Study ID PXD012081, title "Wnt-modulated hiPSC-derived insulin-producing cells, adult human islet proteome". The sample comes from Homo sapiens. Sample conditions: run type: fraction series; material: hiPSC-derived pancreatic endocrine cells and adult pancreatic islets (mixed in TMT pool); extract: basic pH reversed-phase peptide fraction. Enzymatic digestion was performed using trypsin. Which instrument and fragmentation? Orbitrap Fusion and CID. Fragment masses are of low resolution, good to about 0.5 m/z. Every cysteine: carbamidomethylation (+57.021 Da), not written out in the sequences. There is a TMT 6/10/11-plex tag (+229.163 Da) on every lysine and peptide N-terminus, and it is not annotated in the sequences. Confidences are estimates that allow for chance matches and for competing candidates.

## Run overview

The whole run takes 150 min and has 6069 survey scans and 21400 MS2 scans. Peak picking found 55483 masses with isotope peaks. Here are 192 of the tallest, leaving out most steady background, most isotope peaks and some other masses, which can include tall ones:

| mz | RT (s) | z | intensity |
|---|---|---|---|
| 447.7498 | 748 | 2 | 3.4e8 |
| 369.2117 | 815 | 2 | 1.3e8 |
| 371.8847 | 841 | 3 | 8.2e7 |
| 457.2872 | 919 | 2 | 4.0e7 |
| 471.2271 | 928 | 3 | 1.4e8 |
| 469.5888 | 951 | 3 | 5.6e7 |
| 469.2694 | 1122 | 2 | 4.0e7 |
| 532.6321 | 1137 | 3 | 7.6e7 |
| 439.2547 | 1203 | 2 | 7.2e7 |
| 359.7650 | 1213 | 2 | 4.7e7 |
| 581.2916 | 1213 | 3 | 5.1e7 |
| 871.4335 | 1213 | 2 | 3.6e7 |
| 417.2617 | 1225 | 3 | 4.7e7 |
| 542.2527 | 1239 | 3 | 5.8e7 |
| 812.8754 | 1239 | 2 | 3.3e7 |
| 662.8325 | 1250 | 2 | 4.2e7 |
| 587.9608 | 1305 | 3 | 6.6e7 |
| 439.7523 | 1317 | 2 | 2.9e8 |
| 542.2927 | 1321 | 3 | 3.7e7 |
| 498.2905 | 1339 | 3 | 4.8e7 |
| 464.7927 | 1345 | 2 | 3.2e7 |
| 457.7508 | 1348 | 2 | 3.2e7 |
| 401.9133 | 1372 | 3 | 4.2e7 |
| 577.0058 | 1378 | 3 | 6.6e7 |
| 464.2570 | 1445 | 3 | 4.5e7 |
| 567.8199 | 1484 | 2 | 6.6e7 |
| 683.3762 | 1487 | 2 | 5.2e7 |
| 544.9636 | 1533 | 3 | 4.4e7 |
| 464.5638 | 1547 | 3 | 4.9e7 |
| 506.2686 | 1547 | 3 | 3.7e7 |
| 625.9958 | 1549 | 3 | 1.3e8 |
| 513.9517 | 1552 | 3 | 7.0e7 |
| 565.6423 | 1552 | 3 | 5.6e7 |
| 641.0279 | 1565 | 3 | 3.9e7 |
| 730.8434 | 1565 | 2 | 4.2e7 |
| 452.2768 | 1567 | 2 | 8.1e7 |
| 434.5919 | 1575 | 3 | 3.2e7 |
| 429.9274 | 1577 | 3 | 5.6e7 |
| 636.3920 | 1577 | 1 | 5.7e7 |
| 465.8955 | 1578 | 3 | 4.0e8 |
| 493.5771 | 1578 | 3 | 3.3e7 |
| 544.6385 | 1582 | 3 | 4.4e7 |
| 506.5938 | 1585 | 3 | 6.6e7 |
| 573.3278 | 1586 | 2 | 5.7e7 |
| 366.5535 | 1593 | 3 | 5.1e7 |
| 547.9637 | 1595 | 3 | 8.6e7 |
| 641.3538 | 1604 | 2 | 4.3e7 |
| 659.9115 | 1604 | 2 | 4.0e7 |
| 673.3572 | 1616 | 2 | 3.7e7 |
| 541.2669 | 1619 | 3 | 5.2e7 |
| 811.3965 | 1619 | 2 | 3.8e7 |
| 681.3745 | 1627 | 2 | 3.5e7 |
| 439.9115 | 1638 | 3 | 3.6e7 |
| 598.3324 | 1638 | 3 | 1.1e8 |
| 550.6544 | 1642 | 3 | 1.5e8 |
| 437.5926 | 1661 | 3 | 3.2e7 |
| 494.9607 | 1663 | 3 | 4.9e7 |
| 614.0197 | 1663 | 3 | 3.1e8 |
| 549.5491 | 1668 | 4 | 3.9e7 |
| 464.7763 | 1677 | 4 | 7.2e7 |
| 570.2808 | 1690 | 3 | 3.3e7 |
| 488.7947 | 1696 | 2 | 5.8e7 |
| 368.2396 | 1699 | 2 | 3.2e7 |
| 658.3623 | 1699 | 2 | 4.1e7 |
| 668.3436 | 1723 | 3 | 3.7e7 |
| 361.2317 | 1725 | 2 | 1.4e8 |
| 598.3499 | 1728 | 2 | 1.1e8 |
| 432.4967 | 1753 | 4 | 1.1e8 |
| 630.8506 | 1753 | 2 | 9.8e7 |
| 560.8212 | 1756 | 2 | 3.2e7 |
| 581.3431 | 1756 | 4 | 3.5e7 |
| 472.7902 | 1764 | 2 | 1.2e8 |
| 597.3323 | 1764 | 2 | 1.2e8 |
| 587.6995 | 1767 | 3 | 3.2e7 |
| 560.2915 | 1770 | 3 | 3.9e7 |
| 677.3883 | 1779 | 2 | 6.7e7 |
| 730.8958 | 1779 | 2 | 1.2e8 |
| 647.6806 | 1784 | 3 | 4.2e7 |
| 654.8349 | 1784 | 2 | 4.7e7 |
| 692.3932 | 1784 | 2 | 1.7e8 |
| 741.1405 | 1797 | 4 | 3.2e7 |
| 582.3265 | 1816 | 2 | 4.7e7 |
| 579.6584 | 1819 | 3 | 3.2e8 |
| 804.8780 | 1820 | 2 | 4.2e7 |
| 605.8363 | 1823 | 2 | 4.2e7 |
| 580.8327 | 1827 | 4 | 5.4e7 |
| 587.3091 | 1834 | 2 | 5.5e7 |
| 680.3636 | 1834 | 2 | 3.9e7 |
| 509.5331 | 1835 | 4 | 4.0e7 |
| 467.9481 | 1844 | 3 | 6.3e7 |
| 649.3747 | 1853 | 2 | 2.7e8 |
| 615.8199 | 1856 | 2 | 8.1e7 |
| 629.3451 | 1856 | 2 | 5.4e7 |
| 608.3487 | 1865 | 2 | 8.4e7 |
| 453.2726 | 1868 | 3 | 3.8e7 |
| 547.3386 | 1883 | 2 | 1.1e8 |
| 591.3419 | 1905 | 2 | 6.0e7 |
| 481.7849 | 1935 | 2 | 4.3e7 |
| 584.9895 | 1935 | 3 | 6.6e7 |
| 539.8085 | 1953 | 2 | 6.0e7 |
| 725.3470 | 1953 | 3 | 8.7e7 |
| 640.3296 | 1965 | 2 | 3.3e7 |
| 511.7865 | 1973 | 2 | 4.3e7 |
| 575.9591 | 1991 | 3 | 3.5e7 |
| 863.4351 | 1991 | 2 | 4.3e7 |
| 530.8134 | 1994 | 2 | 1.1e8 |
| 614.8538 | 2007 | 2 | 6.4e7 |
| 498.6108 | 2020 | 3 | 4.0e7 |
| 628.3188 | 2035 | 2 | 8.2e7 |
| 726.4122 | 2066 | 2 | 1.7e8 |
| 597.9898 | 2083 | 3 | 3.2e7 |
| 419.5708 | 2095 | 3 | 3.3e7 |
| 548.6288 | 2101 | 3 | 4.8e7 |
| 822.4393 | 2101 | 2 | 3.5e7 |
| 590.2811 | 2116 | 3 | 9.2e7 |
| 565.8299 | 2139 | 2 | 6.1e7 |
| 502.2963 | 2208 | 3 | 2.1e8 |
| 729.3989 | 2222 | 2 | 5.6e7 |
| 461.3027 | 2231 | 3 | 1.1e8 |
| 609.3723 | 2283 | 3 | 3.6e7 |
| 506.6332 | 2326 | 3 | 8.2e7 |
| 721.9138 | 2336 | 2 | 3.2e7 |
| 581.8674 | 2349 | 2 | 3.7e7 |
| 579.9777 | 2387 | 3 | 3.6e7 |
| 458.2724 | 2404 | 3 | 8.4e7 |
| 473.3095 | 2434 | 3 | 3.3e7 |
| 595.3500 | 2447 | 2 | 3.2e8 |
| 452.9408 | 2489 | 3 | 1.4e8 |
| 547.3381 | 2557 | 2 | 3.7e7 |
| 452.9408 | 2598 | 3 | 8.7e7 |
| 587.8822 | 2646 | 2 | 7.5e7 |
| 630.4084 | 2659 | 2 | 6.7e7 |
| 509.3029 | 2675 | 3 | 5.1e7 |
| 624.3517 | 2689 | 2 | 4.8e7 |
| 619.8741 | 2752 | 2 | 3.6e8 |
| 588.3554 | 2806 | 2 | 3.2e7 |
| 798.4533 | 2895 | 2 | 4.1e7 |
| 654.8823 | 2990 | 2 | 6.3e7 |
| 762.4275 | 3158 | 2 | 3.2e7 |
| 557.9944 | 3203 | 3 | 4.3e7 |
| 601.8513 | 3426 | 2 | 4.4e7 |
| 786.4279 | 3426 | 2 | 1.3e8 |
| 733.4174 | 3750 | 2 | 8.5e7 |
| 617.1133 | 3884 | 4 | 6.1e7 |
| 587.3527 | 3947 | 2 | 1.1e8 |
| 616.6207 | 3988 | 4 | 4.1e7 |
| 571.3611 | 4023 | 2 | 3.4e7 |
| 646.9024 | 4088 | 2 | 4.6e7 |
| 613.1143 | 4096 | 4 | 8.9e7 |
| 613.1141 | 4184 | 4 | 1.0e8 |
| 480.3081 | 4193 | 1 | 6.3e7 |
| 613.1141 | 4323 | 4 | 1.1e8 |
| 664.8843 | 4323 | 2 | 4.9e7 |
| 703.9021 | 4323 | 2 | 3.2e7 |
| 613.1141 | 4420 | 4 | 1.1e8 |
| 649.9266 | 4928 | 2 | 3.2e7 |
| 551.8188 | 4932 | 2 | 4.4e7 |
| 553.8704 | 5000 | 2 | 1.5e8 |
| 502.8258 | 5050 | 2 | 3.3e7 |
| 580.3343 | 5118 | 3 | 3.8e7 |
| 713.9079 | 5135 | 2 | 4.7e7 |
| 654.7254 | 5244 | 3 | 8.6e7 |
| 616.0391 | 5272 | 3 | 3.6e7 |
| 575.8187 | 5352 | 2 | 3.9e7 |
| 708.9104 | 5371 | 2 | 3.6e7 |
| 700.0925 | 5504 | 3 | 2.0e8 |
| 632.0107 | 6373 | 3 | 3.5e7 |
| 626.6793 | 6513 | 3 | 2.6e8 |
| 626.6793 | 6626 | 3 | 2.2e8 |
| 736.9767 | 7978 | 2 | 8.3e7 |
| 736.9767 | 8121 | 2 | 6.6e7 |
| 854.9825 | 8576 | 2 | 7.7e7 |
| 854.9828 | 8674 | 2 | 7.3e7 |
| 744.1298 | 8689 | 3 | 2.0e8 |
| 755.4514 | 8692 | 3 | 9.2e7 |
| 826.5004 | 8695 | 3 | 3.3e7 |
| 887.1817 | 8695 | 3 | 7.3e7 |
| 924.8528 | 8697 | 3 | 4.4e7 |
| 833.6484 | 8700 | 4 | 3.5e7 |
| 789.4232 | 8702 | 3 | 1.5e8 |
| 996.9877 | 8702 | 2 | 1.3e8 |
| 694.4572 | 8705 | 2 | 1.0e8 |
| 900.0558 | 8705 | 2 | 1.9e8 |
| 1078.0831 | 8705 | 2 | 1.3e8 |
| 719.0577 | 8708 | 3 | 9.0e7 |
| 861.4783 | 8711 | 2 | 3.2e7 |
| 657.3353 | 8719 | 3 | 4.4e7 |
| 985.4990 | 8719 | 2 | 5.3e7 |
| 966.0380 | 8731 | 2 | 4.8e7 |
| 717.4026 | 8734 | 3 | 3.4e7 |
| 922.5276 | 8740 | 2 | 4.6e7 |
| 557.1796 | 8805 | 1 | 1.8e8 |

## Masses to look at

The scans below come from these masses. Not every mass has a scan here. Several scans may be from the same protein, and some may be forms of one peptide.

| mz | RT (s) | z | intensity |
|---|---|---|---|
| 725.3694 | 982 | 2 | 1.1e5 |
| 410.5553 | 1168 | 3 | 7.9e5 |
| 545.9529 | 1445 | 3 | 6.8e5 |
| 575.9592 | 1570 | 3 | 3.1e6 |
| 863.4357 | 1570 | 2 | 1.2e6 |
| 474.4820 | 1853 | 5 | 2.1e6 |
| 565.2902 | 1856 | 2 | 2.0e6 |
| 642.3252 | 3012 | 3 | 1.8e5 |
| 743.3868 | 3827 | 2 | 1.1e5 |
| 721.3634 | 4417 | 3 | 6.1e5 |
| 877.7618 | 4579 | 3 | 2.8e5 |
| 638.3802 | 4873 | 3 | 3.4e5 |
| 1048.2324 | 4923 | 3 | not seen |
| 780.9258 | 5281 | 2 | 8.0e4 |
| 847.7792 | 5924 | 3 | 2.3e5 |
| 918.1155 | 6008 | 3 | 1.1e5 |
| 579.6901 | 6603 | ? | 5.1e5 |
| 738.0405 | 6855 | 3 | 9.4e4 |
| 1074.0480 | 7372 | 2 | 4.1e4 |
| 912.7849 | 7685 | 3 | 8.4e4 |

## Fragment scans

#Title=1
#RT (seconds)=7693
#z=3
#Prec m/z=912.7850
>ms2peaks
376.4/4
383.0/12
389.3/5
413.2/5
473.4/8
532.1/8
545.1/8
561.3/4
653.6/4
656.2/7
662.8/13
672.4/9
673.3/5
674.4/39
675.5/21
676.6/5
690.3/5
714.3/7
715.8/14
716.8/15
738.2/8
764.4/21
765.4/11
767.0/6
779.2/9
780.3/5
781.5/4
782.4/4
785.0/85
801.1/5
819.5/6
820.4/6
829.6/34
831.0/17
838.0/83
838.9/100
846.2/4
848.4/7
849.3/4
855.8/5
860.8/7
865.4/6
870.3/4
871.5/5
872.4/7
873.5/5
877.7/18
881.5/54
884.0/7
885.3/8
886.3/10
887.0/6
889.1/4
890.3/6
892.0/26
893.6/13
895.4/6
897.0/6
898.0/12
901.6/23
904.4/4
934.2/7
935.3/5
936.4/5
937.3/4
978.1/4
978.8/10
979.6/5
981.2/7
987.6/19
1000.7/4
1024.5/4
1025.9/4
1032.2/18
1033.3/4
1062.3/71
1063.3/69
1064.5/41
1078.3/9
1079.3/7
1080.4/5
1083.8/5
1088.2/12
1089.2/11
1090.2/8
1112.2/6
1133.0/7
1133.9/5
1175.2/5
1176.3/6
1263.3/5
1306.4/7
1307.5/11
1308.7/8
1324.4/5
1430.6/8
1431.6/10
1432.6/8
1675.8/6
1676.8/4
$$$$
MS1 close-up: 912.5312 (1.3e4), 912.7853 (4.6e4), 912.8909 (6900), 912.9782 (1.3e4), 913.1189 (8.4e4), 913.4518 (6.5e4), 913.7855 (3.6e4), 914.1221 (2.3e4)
Match: no confident match

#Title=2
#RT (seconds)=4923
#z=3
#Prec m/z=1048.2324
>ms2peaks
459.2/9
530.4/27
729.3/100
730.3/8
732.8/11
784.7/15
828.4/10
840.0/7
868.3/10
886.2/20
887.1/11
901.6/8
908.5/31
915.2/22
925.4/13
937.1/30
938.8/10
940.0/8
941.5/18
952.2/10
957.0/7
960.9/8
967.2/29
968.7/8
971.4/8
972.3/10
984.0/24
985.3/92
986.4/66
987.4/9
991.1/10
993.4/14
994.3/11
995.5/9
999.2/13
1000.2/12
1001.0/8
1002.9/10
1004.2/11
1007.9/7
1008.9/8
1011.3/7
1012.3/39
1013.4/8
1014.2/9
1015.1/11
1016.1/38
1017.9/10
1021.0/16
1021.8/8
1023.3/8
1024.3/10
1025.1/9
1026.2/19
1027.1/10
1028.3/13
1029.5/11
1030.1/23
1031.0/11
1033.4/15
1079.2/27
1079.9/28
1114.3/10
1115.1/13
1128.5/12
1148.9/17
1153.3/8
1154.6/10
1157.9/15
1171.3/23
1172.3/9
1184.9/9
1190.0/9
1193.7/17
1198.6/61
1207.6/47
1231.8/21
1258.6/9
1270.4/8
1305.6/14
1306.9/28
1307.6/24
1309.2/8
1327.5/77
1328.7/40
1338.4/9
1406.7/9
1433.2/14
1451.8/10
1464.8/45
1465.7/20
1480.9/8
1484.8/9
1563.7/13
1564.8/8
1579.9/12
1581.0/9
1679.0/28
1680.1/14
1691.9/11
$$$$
Match: TAGAPTGTVPQQLQVHGVQQSVPVTQER 99%
Ion assignments: 459.2 -> b3+ | 729.3 -> y6+ | 730.3 -> y6+ iso1 | 732.8 -> y13++ | 828.4 -> y7+ | 840.0 -> b15++ | 868.3 -> b8-H2O+ | 886.2 -> b8+ | 887.1 -> b8+ iso1 | 908.5 -> b16++ | 915.2 -> y8+ | 937.1 -> b17++ | 985.3 -> b9+ | 1114.3 -> b20++ | 1153.3 -> y10-H2O+ | 1157.9 -> b21++ | 1171.3 -> y10+ | 1172.3 -> y10+ iso1 | 1198.6 -> b22-H2O++ | 1207.6 -> b22++ | 1258.6 -> y23++ | 1270.4 -> y11+ | 1305.6 -> b24++ | 1306.9 -> y24++ | 1327.5 -> y12+ | 1338.4 -> b12+ | 1406.7 -> y27++ | 1451.8 -> b13+ | 1464.8 -> y13+ | 1465.7 -> y13+ iso1 | 1484.8 -> b27++ | 1563.7 -> y14+ | 1564.8 -> y14+ iso1

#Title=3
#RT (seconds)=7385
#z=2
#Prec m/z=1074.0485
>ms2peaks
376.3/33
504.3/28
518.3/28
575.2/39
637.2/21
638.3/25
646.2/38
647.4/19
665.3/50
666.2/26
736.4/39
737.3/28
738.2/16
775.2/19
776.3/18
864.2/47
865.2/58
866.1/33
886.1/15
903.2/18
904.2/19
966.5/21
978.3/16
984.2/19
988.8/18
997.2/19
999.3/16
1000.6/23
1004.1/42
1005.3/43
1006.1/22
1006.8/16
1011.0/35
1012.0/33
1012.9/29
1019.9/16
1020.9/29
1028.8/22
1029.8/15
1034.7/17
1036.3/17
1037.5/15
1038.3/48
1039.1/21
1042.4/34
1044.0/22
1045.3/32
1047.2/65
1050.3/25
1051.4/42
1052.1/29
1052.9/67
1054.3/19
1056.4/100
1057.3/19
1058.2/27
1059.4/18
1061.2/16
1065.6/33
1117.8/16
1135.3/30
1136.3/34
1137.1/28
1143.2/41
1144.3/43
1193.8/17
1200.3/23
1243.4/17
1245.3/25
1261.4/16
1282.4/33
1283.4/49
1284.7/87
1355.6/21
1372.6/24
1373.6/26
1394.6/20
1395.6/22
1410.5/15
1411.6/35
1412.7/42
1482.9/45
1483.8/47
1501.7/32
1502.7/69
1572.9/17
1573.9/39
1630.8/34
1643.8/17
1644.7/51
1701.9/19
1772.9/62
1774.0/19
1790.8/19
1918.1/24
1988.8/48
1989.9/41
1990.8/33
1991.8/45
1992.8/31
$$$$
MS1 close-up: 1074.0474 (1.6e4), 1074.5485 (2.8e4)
Match: GCAFAQFMTQ[Deamidated]EAAQK 50% / GCAFAQ[Deamidated]FMTQEAAQK 40%
Ion assignments, taking the likeliest candidate: 376.3 -> y1+ | 504.3 -> y2+ | 518.3 -> b3+ | 575.2 -> y3+ | 637.2 -> a4+ | 646.2 -> y4+ | 665.3 -> b4+ | 666.2 -> b4+ iso1 | 736.4 -> b5+ | 775.2 -> y5+ | 864.2 -> b6+ | 904.2 -> y6+ | 1005.3 -> y7+ | 1006.1 -> y7+ iso1 | 1136.3 -> y8+ | 1243.4 -> b9+ | 1283.4 -> y9+ | 1372.6 -> b10+ | 1373.6 -> b10+ iso1 | 1394.6 -> y10-NH3+ | 1395.6 -> y10-NH3+ iso1 | 1411.6 -> y10+ | 1482.9 -> y11+ | 1483.8 -> y11+ iso1 | 1501.7 -> b11+ | 1643.8 -> b13+

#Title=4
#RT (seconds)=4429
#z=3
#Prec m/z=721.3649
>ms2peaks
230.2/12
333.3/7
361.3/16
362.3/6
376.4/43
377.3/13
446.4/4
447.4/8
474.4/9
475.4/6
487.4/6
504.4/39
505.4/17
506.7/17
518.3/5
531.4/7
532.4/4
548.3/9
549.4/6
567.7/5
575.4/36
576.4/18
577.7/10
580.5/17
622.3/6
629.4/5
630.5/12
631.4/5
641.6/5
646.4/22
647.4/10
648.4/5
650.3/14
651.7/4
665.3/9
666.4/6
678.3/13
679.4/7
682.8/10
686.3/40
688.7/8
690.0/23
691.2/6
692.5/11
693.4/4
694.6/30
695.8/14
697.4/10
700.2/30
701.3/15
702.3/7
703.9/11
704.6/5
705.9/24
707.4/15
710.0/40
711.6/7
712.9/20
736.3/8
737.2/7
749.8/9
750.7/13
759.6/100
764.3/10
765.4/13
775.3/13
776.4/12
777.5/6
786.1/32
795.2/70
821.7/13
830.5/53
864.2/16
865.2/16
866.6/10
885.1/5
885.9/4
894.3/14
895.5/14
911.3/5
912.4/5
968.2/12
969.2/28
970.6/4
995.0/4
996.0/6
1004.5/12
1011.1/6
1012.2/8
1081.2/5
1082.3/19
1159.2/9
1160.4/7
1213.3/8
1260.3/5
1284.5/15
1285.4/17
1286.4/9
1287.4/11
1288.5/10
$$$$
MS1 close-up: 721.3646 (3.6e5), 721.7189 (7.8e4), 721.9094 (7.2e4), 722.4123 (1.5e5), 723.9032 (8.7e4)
Match: GCAFAQFM[Oxidation]TQEAAQK 99%
Ion assignments: 376.4 -> y1+ | 377.3 -> y1+ iso1 | 504.4 -> y2+ | 505.4 -> y2+ iso1 | 506.7 -> b7++ | 518.3 -> b3+ | 575.4 -> y3+ | 629.4 -> y4-NH3+ | 630.5 -> b9++ | 646.4 -> y4+ | 647.4 -> y4+ iso1 | 665.3 -> b4+ | 694.6 -> b10++ | 736.3 -> b5+ | 749.8 -> y11++ or b11-H2O++ | 775.3 -> y5+ | 864.2 -> b6+ | 885.1 -> b14-H2O++ | 1004.5 -> y7+

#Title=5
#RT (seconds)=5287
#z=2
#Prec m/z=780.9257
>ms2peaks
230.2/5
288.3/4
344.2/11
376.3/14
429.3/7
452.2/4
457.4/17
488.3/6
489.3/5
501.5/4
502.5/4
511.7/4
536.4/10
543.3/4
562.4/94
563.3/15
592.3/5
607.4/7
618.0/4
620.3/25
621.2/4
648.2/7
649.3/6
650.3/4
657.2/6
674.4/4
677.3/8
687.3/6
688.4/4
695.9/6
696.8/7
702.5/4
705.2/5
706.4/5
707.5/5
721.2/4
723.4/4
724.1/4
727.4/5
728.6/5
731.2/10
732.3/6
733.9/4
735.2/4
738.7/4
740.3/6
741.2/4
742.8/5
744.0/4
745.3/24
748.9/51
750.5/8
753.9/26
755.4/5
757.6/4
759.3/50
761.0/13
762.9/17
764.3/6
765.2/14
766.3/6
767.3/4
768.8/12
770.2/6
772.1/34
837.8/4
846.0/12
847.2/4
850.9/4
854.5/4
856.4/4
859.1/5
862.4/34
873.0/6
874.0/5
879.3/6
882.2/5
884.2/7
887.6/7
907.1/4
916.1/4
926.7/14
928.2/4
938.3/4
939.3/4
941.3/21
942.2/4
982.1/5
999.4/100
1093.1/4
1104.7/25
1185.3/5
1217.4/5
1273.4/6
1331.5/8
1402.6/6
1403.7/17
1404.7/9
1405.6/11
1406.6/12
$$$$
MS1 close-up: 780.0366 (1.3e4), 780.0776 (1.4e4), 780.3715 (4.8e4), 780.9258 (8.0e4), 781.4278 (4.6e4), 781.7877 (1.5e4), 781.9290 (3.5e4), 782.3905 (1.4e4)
Match: unassigned

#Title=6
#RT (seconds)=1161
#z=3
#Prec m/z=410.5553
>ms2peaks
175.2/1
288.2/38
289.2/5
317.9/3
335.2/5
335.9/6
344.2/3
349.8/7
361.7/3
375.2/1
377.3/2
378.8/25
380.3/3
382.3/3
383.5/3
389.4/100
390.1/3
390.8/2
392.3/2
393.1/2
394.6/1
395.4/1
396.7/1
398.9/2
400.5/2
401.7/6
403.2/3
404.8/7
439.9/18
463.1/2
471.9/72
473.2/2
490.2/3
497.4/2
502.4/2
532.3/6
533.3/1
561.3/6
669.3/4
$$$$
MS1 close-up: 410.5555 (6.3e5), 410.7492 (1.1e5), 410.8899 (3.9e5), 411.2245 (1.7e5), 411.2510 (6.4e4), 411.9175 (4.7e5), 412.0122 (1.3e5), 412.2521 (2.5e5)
Match: M[Oxidation]LAHEDLR 99%
Ion assignments: 288.2 -> y2+ | 335.2 -> y5++ | 349.8 -> b4++ | 403.2 -> y3+ | 471.9 -> b6++ | 490.2 -> b2+ | 532.3 -> y4+ | 561.3 -> b3+ | 669.3 -> y5+

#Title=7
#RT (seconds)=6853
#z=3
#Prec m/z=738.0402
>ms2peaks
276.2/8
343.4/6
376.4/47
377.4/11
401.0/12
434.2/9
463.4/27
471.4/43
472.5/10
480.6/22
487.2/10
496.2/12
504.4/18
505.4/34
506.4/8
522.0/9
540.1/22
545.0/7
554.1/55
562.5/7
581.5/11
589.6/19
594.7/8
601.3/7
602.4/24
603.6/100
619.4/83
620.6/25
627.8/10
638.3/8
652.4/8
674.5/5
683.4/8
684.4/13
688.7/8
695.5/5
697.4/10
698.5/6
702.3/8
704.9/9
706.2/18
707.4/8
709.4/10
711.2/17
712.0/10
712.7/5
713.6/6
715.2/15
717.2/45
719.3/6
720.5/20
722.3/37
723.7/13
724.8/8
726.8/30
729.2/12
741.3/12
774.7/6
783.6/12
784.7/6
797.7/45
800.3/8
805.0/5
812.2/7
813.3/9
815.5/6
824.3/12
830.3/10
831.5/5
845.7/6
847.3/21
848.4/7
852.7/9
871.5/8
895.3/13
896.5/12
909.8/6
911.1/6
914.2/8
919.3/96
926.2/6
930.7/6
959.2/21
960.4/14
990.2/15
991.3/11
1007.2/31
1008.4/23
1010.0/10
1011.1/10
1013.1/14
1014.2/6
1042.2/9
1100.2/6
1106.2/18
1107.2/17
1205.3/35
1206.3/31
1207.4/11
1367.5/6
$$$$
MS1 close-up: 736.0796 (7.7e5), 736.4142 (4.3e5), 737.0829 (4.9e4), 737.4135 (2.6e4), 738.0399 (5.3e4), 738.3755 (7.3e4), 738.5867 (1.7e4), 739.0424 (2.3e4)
Match: IQPEDM[Oxidation]FVCDINEK 99%
Ion assignments: 376.4 -> y1+ | 377.4 -> y1+ iso1 | 487.2 -> y2-H2O+ | 505.4 -> y2+ | 506.4 -> y2+ iso1 | 540.1 -> a3+ | 554.1 -> y7++ or b7++ | 601.3 -> y3-H2O+ | 603.6 -> b8++ | 619.4 -> y3+ | 683.4 -> b9++ | 697.4 -> b4+ | 698.5 -> b4+ iso1 | 715.2 -> y4-NH3+ | 797.7 -> b11++ | 812.2 -> b5+ | 830.3 -> y5-NH3+ | 831.5 -> y5-NH3+ iso1 | 847.3 -> y5+ | 848.4 -> y5+ iso1 | 871.5 -> y12++ | 909.8 -> b13-H2O++ | 919.3 -> b13++ | 926.2 -> y13-H2O++ | 959.2 -> b6+ | 960.4 -> b6+ iso1 | 990.2 -> y6-NH3+ | 991.3 -> y6-NH3+ iso1 | 1007.2 -> y6+ | 1008.4 -> y6+ iso1 | 1106.2 -> y7+ or b7+ | 1205.3 -> b8+ | 1206.3 -> b8+ iso1

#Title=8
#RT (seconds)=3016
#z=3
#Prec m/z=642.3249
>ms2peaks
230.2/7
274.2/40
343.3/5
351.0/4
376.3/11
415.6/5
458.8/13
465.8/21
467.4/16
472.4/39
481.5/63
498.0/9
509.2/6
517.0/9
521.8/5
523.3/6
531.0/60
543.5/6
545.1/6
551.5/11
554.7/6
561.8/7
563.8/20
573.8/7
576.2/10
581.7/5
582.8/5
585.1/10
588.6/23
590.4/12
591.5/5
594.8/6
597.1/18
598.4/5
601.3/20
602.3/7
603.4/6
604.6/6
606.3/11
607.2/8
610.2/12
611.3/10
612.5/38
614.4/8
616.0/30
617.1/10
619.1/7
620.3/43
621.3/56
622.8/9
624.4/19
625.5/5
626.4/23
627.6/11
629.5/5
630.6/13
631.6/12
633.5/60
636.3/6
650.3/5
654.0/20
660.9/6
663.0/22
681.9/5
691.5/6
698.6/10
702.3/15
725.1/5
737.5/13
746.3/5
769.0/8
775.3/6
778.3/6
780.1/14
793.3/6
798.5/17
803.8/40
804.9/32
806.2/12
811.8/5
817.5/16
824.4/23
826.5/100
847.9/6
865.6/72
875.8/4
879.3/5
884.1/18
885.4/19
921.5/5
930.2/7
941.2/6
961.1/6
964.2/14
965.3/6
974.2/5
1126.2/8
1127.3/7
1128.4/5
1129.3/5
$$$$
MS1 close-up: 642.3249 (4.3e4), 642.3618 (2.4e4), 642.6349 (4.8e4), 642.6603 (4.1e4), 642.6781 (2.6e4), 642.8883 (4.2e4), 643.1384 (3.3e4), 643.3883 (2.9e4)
Match: GSYSLSHVYTPN[Deamidated]DVR 95%
Ion assignments: 274.2 -> y2+ | 472.4 -> b7-H2O++ | 481.5 -> b7++ | 531.0 -> b8++ | 551.5 -> y9++ | 594.8 -> y10++ | 601.3 -> y5+ | 602.3 -> y5+ iso1 | 606.3 -> b4-H2O+ | 612.5 -> b9++ | 624.4 -> b4+ | 625.5 -> b4+ iso1 | 654.0 -> b10-H2O++ | 663.0 -> b10++ | 702.3 -> y6+ | 737.5 -> b5+ | 769.0 -> b12++ | 817.5 -> b13-H2O++ | 824.4 -> b6+ | 826.5 -> b13++

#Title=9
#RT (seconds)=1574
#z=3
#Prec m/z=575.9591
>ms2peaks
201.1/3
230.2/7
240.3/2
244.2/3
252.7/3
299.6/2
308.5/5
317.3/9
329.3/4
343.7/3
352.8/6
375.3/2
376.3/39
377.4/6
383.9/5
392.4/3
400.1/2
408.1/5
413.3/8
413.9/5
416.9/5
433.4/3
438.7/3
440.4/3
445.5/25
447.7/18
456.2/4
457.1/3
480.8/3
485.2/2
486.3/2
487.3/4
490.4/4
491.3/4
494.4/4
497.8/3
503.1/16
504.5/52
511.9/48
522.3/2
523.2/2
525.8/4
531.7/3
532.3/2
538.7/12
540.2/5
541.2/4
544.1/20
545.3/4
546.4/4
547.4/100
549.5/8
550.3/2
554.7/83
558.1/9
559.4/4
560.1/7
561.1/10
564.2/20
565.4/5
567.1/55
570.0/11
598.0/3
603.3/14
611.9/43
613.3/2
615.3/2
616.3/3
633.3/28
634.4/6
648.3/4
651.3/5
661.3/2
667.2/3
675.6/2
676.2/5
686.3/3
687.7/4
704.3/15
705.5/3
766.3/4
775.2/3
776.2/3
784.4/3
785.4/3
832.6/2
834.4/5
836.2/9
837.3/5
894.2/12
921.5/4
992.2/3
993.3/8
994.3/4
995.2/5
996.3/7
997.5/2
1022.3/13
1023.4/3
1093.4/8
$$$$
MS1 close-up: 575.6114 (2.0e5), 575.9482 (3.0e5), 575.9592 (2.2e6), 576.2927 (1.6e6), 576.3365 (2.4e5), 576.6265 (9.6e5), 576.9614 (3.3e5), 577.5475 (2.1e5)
Match: FNCDQQAEQK 99%
Ion assignments: 317.3 -> y3++ | 376.3 -> y1+ | 377.4 -> y1+ iso1 | 447.7 -> b5++ | 504.5 -> y2+ | 511.9 -> b6++ | 547.4 -> b7++ | 570.0 -> precursor-H2O+++ | 611.9 -> b8++ | 633.3 -> y3+ | 634.4 -> y3+ iso1 | 651.3 -> b3+ | 704.3 -> y4+ | 766.3 -> b4+ | 894.2 -> b5+ | 1022.3 -> b6+ | 1023.4 -> b6+ iso1 | 1093.4 -> b7+

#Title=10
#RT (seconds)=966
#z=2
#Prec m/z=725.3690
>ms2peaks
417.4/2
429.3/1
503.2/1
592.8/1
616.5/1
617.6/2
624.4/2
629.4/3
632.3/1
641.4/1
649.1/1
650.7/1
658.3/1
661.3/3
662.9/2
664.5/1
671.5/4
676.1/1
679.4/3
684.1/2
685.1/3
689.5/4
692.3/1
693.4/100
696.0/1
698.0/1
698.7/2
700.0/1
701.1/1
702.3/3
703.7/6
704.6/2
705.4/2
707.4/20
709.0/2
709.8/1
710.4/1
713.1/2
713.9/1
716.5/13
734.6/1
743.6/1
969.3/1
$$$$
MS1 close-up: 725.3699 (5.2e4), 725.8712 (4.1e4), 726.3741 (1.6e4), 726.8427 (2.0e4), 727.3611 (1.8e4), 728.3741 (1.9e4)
Match: TNALAM[Oxidation]GENQR 90%
Ion assignments: 629.4 -> b4+ | 716.5 -> precursor-H2O++

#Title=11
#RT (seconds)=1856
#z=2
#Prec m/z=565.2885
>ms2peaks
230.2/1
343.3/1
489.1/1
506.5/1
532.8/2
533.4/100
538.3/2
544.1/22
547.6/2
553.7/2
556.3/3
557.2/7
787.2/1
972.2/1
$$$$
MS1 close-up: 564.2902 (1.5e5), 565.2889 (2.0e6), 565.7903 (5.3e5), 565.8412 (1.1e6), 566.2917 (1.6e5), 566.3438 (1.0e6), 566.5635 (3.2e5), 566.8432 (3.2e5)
Match: LGGYGM[Oxidation]MR 30% / LGGYGMM[Oxidation]R 25%
The doubt is over which residue is modified.
Ion assignments, taking the likeliest candidate: 343.3 -> b1+ | 556.3 -> precursor-H2O++ | 557.2 -> precursor-NH3++

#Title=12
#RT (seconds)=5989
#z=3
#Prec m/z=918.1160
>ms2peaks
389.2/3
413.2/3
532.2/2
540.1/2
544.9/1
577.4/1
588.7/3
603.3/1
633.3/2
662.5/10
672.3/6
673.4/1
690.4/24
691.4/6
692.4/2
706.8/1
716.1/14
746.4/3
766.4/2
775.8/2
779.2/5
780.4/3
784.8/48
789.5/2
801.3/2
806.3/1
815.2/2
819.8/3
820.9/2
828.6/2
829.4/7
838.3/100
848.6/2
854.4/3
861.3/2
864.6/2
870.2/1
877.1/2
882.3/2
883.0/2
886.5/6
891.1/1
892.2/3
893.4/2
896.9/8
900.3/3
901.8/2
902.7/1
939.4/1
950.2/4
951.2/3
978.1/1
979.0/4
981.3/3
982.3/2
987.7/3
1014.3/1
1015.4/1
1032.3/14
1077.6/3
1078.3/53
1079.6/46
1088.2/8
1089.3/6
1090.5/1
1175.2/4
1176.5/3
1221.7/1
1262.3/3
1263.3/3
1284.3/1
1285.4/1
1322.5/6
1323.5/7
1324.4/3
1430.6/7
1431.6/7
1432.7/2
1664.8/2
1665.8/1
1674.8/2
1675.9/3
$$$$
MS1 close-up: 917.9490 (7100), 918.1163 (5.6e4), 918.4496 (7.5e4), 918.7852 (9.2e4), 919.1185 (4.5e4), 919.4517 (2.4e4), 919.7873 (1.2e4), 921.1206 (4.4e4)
Match: VM[Oxidation]TIPYQPM[Dioxidation]PASSPVICAGGQDR 35%
Ion assignments: 690.4 -> b4+ | 691.4 -> b4+ iso1 | 838.3 -> y16++ | 901.8 -> y17++ | 950.2 -> b6+ | 1032.3 -> y19++ | 1078.3 -> b7+ | 1079.6 -> y20-H2O++ or y20-NH3++ | 1088.2 -> y20++ | 1175.2 -> b8+

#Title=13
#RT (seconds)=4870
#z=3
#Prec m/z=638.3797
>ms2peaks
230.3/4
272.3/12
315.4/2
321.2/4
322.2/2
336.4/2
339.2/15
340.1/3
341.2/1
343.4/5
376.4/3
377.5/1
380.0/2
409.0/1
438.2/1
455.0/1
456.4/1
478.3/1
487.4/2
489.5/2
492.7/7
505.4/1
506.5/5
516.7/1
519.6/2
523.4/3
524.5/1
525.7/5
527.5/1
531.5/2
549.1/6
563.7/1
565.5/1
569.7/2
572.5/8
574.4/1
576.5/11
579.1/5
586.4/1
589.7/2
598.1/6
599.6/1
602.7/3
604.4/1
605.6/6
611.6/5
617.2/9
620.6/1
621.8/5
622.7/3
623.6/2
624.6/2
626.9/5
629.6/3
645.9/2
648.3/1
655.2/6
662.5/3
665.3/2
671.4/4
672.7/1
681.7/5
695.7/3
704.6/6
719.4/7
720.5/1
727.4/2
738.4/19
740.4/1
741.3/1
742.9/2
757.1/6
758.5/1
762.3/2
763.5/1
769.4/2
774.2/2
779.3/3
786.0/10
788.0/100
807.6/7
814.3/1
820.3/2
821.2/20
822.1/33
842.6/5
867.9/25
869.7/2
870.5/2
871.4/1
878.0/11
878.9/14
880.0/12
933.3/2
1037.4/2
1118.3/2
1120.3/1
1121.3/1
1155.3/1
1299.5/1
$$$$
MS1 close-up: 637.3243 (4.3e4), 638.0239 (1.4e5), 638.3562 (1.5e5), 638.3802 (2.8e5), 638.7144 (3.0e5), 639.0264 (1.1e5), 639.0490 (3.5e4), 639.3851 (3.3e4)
Match: LYVGGPPLEKEPR 99%
Ion assignments: 272.3 -> y2+ | 343.4 -> b1+ | 380.0 -> y4++ | 506.5 -> b2+ | 598.1 -> y8++ | 605.6 -> b3+ | 655.2 -> y10++ | 662.5 -> b4+ | 704.6 -> y11++ | 719.4 -> b5+ | 720.5 -> b5+ iso1 | 757.1 -> b10++ | 786.0 -> y12++

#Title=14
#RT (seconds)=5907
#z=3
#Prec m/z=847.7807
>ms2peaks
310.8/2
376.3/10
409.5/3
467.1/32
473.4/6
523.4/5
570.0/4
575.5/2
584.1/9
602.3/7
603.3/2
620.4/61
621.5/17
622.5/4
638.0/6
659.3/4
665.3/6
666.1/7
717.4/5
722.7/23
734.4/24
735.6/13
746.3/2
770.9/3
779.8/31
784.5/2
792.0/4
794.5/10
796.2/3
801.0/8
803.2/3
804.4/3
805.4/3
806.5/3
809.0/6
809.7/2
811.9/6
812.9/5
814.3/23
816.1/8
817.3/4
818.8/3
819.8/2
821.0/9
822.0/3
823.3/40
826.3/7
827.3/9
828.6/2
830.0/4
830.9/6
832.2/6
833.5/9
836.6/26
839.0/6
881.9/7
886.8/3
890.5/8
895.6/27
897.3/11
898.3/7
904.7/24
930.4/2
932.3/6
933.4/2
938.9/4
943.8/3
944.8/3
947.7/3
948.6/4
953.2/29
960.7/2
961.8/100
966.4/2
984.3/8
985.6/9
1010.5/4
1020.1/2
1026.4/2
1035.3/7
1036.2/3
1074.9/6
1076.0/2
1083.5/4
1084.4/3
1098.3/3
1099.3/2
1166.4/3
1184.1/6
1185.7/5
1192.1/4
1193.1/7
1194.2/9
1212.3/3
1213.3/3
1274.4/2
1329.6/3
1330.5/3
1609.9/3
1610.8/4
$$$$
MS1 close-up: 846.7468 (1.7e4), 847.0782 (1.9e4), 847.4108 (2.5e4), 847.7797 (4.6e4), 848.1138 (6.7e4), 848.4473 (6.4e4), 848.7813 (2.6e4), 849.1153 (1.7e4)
Match: KTEDSFYNNSYNPFK 99%
Ion assignments: 376.3 -> y1+ | 467.1 -> b4++ | 523.4 -> y2+ | 584.1 -> b6++ | 602.3 -> y3-H2O+ | 620.4 -> y3+ | 621.5 -> y3+ iso1 | 665.3 -> b7++ | 722.7 -> b8++ | 734.4 -> y4+ | 779.8 -> b9++ | 805.4 -> y11++ | 814.3 -> b10-H2O++ or b10-NH3++ | 823.3 -> b10++ | 895.6 -> b11-H2O++ | 897.3 -> y5+ | 898.3 -> y5+ iso1 | 904.7 -> b11++ | 961.8 -> b12++ | 984.3 -> y6+ | 1083.5 -> b14++ | 1329.6 -> b7+ | 1330.5 -> b7+ iso1 | 1609.9 -> y11+

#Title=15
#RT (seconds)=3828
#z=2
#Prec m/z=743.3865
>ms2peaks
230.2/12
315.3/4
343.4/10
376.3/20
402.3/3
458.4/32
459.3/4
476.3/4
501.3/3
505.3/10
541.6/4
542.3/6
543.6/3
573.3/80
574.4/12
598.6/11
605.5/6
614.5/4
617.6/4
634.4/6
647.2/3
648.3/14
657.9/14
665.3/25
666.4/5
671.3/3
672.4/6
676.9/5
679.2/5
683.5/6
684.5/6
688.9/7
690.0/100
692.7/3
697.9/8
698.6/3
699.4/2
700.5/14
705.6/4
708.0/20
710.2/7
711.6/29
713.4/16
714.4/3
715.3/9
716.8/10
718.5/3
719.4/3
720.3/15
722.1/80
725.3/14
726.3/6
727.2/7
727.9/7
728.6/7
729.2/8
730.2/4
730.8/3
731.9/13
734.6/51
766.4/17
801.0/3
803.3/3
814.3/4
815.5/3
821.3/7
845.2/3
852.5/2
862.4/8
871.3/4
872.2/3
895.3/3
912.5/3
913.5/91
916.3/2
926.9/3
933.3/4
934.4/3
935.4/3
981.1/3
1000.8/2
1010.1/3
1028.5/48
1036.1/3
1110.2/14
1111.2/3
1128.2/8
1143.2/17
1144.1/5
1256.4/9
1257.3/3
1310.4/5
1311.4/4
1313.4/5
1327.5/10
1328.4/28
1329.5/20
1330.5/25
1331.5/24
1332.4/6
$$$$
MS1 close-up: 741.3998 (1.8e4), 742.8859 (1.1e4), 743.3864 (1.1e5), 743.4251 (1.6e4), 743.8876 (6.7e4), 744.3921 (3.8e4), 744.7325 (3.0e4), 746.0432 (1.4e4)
Match: LDDFTCEK 99%
Ion assignments: 315.3 -> a1+ | 343.4 -> b1+ | 376.3 -> y1+ | 458.4 -> b2+ | 459.3 -> b2+ iso1 | 505.3 -> y2+ | 573.3 -> b3+ | 574.4 -> b3+ iso1 | 647.2 -> y3-H2O+ | 648.3 -> y3-NH3+ | 665.3 -> y3+ | 666.4 -> y3+ iso1 | 720.3 -> b4+ | 734.6 -> precursor-H2O++ | 766.4 -> y4+ | 821.3 -> b5+ | 895.3 -> y5-H2O+ | 913.5 -> y5+ | 1028.5 -> y6+

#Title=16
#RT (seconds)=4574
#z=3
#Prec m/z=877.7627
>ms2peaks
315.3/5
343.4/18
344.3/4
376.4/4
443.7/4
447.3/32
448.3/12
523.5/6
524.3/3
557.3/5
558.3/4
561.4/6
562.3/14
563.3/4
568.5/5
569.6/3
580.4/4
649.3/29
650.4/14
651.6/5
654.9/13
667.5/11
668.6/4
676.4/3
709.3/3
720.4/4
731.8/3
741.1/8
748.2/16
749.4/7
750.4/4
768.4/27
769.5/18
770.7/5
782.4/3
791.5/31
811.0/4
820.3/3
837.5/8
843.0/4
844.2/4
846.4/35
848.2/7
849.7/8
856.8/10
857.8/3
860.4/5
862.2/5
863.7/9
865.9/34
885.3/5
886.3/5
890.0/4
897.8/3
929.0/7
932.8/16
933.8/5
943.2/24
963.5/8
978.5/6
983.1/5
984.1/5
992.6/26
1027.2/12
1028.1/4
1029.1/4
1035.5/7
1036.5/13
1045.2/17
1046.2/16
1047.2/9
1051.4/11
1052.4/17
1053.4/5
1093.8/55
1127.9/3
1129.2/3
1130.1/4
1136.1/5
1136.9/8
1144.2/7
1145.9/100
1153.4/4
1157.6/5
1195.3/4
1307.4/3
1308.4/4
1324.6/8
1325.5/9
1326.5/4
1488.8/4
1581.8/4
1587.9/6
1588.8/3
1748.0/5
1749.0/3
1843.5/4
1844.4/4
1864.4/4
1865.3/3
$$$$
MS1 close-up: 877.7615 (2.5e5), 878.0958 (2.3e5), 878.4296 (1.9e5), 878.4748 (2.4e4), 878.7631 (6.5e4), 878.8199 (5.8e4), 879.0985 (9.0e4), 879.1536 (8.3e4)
Match: IPQVTPADSGEYVCHVSN[Deamidated]GAGSR 95%
Ion assignments: 315.3 -> a1+ | 343.4 -> b1+ | 447.3 -> y5+ | 448.3 -> y5+ iso1 | 562.3 -> y6+ | 563.3 -> y6+ iso1 | 568.5 -> b3+ | 649.3 -> y7+ | 650.4 -> y7+ iso1 | 667.5 -> b4+ | 668.6 -> b4+ iso1 | 748.2 -> y8+ | 749.4 -> y8+ iso1 | 768.4 -> b5+ | 932.8 -> y18++ | 1324.6 -> b11+

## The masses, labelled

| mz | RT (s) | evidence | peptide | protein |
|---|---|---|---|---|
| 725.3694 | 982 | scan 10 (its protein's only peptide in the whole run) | TNALAM[Oxidation]GENQR | CCDC88C (rests on one peptide) |
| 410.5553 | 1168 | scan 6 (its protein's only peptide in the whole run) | M[Oxidation]LAHEDLR | ARL5A (or a close relative) (rests on one peptide) |
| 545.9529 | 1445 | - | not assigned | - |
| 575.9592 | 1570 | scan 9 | FNCDQQAEQK | CRACD |
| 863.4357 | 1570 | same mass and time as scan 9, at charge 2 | FNCDQQAEQK | CRACD |
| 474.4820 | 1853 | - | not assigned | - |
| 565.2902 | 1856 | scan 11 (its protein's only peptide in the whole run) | LGGYGM[Oxidation]MR (only a guess) | MT-ND4, if the peptide is right (rests on one peptide) |
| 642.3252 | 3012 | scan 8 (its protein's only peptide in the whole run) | GSYSLSHVYTPN[Deamidated]DVR | HEXB (rests on one peptide) |
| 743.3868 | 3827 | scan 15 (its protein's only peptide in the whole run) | LDDFTCEK | TESK2 (rests on one peptide) |
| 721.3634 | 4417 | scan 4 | GCAFAQFM[Oxidation]TQEAAQK | RBM28 |
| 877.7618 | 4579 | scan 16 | IPQVTPADSGEYVCHVSN[Deamidated]GAGSR | HSPG2 |
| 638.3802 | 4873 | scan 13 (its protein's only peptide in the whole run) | LYVGGPPLEKEPR | POLG (rests on one peptide) |
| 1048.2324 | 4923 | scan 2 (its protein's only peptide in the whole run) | TAGAPTGTVPQQLQVHGVQQSVPVTQER | RFX1 (rests on one peptide) |
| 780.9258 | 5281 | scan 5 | not assigned | - |
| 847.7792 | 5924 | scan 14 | KTEDSFYNNSYNPFK | EHBP1 |
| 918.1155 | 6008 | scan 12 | VM[Oxidation]TIPYQPM[Dioxidation]PASSPVICAGGQDR (only a guess) | PCBP1, if the peptide is right |
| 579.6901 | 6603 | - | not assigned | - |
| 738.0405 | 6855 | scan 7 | IQPEDM[Oxidation]FVCDINEK | APIP |
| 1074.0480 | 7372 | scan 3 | GCAFAQFMTQ[Deamidated]EAAQK (uncertain) | RBM28 |
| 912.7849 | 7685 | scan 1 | not assigned | - |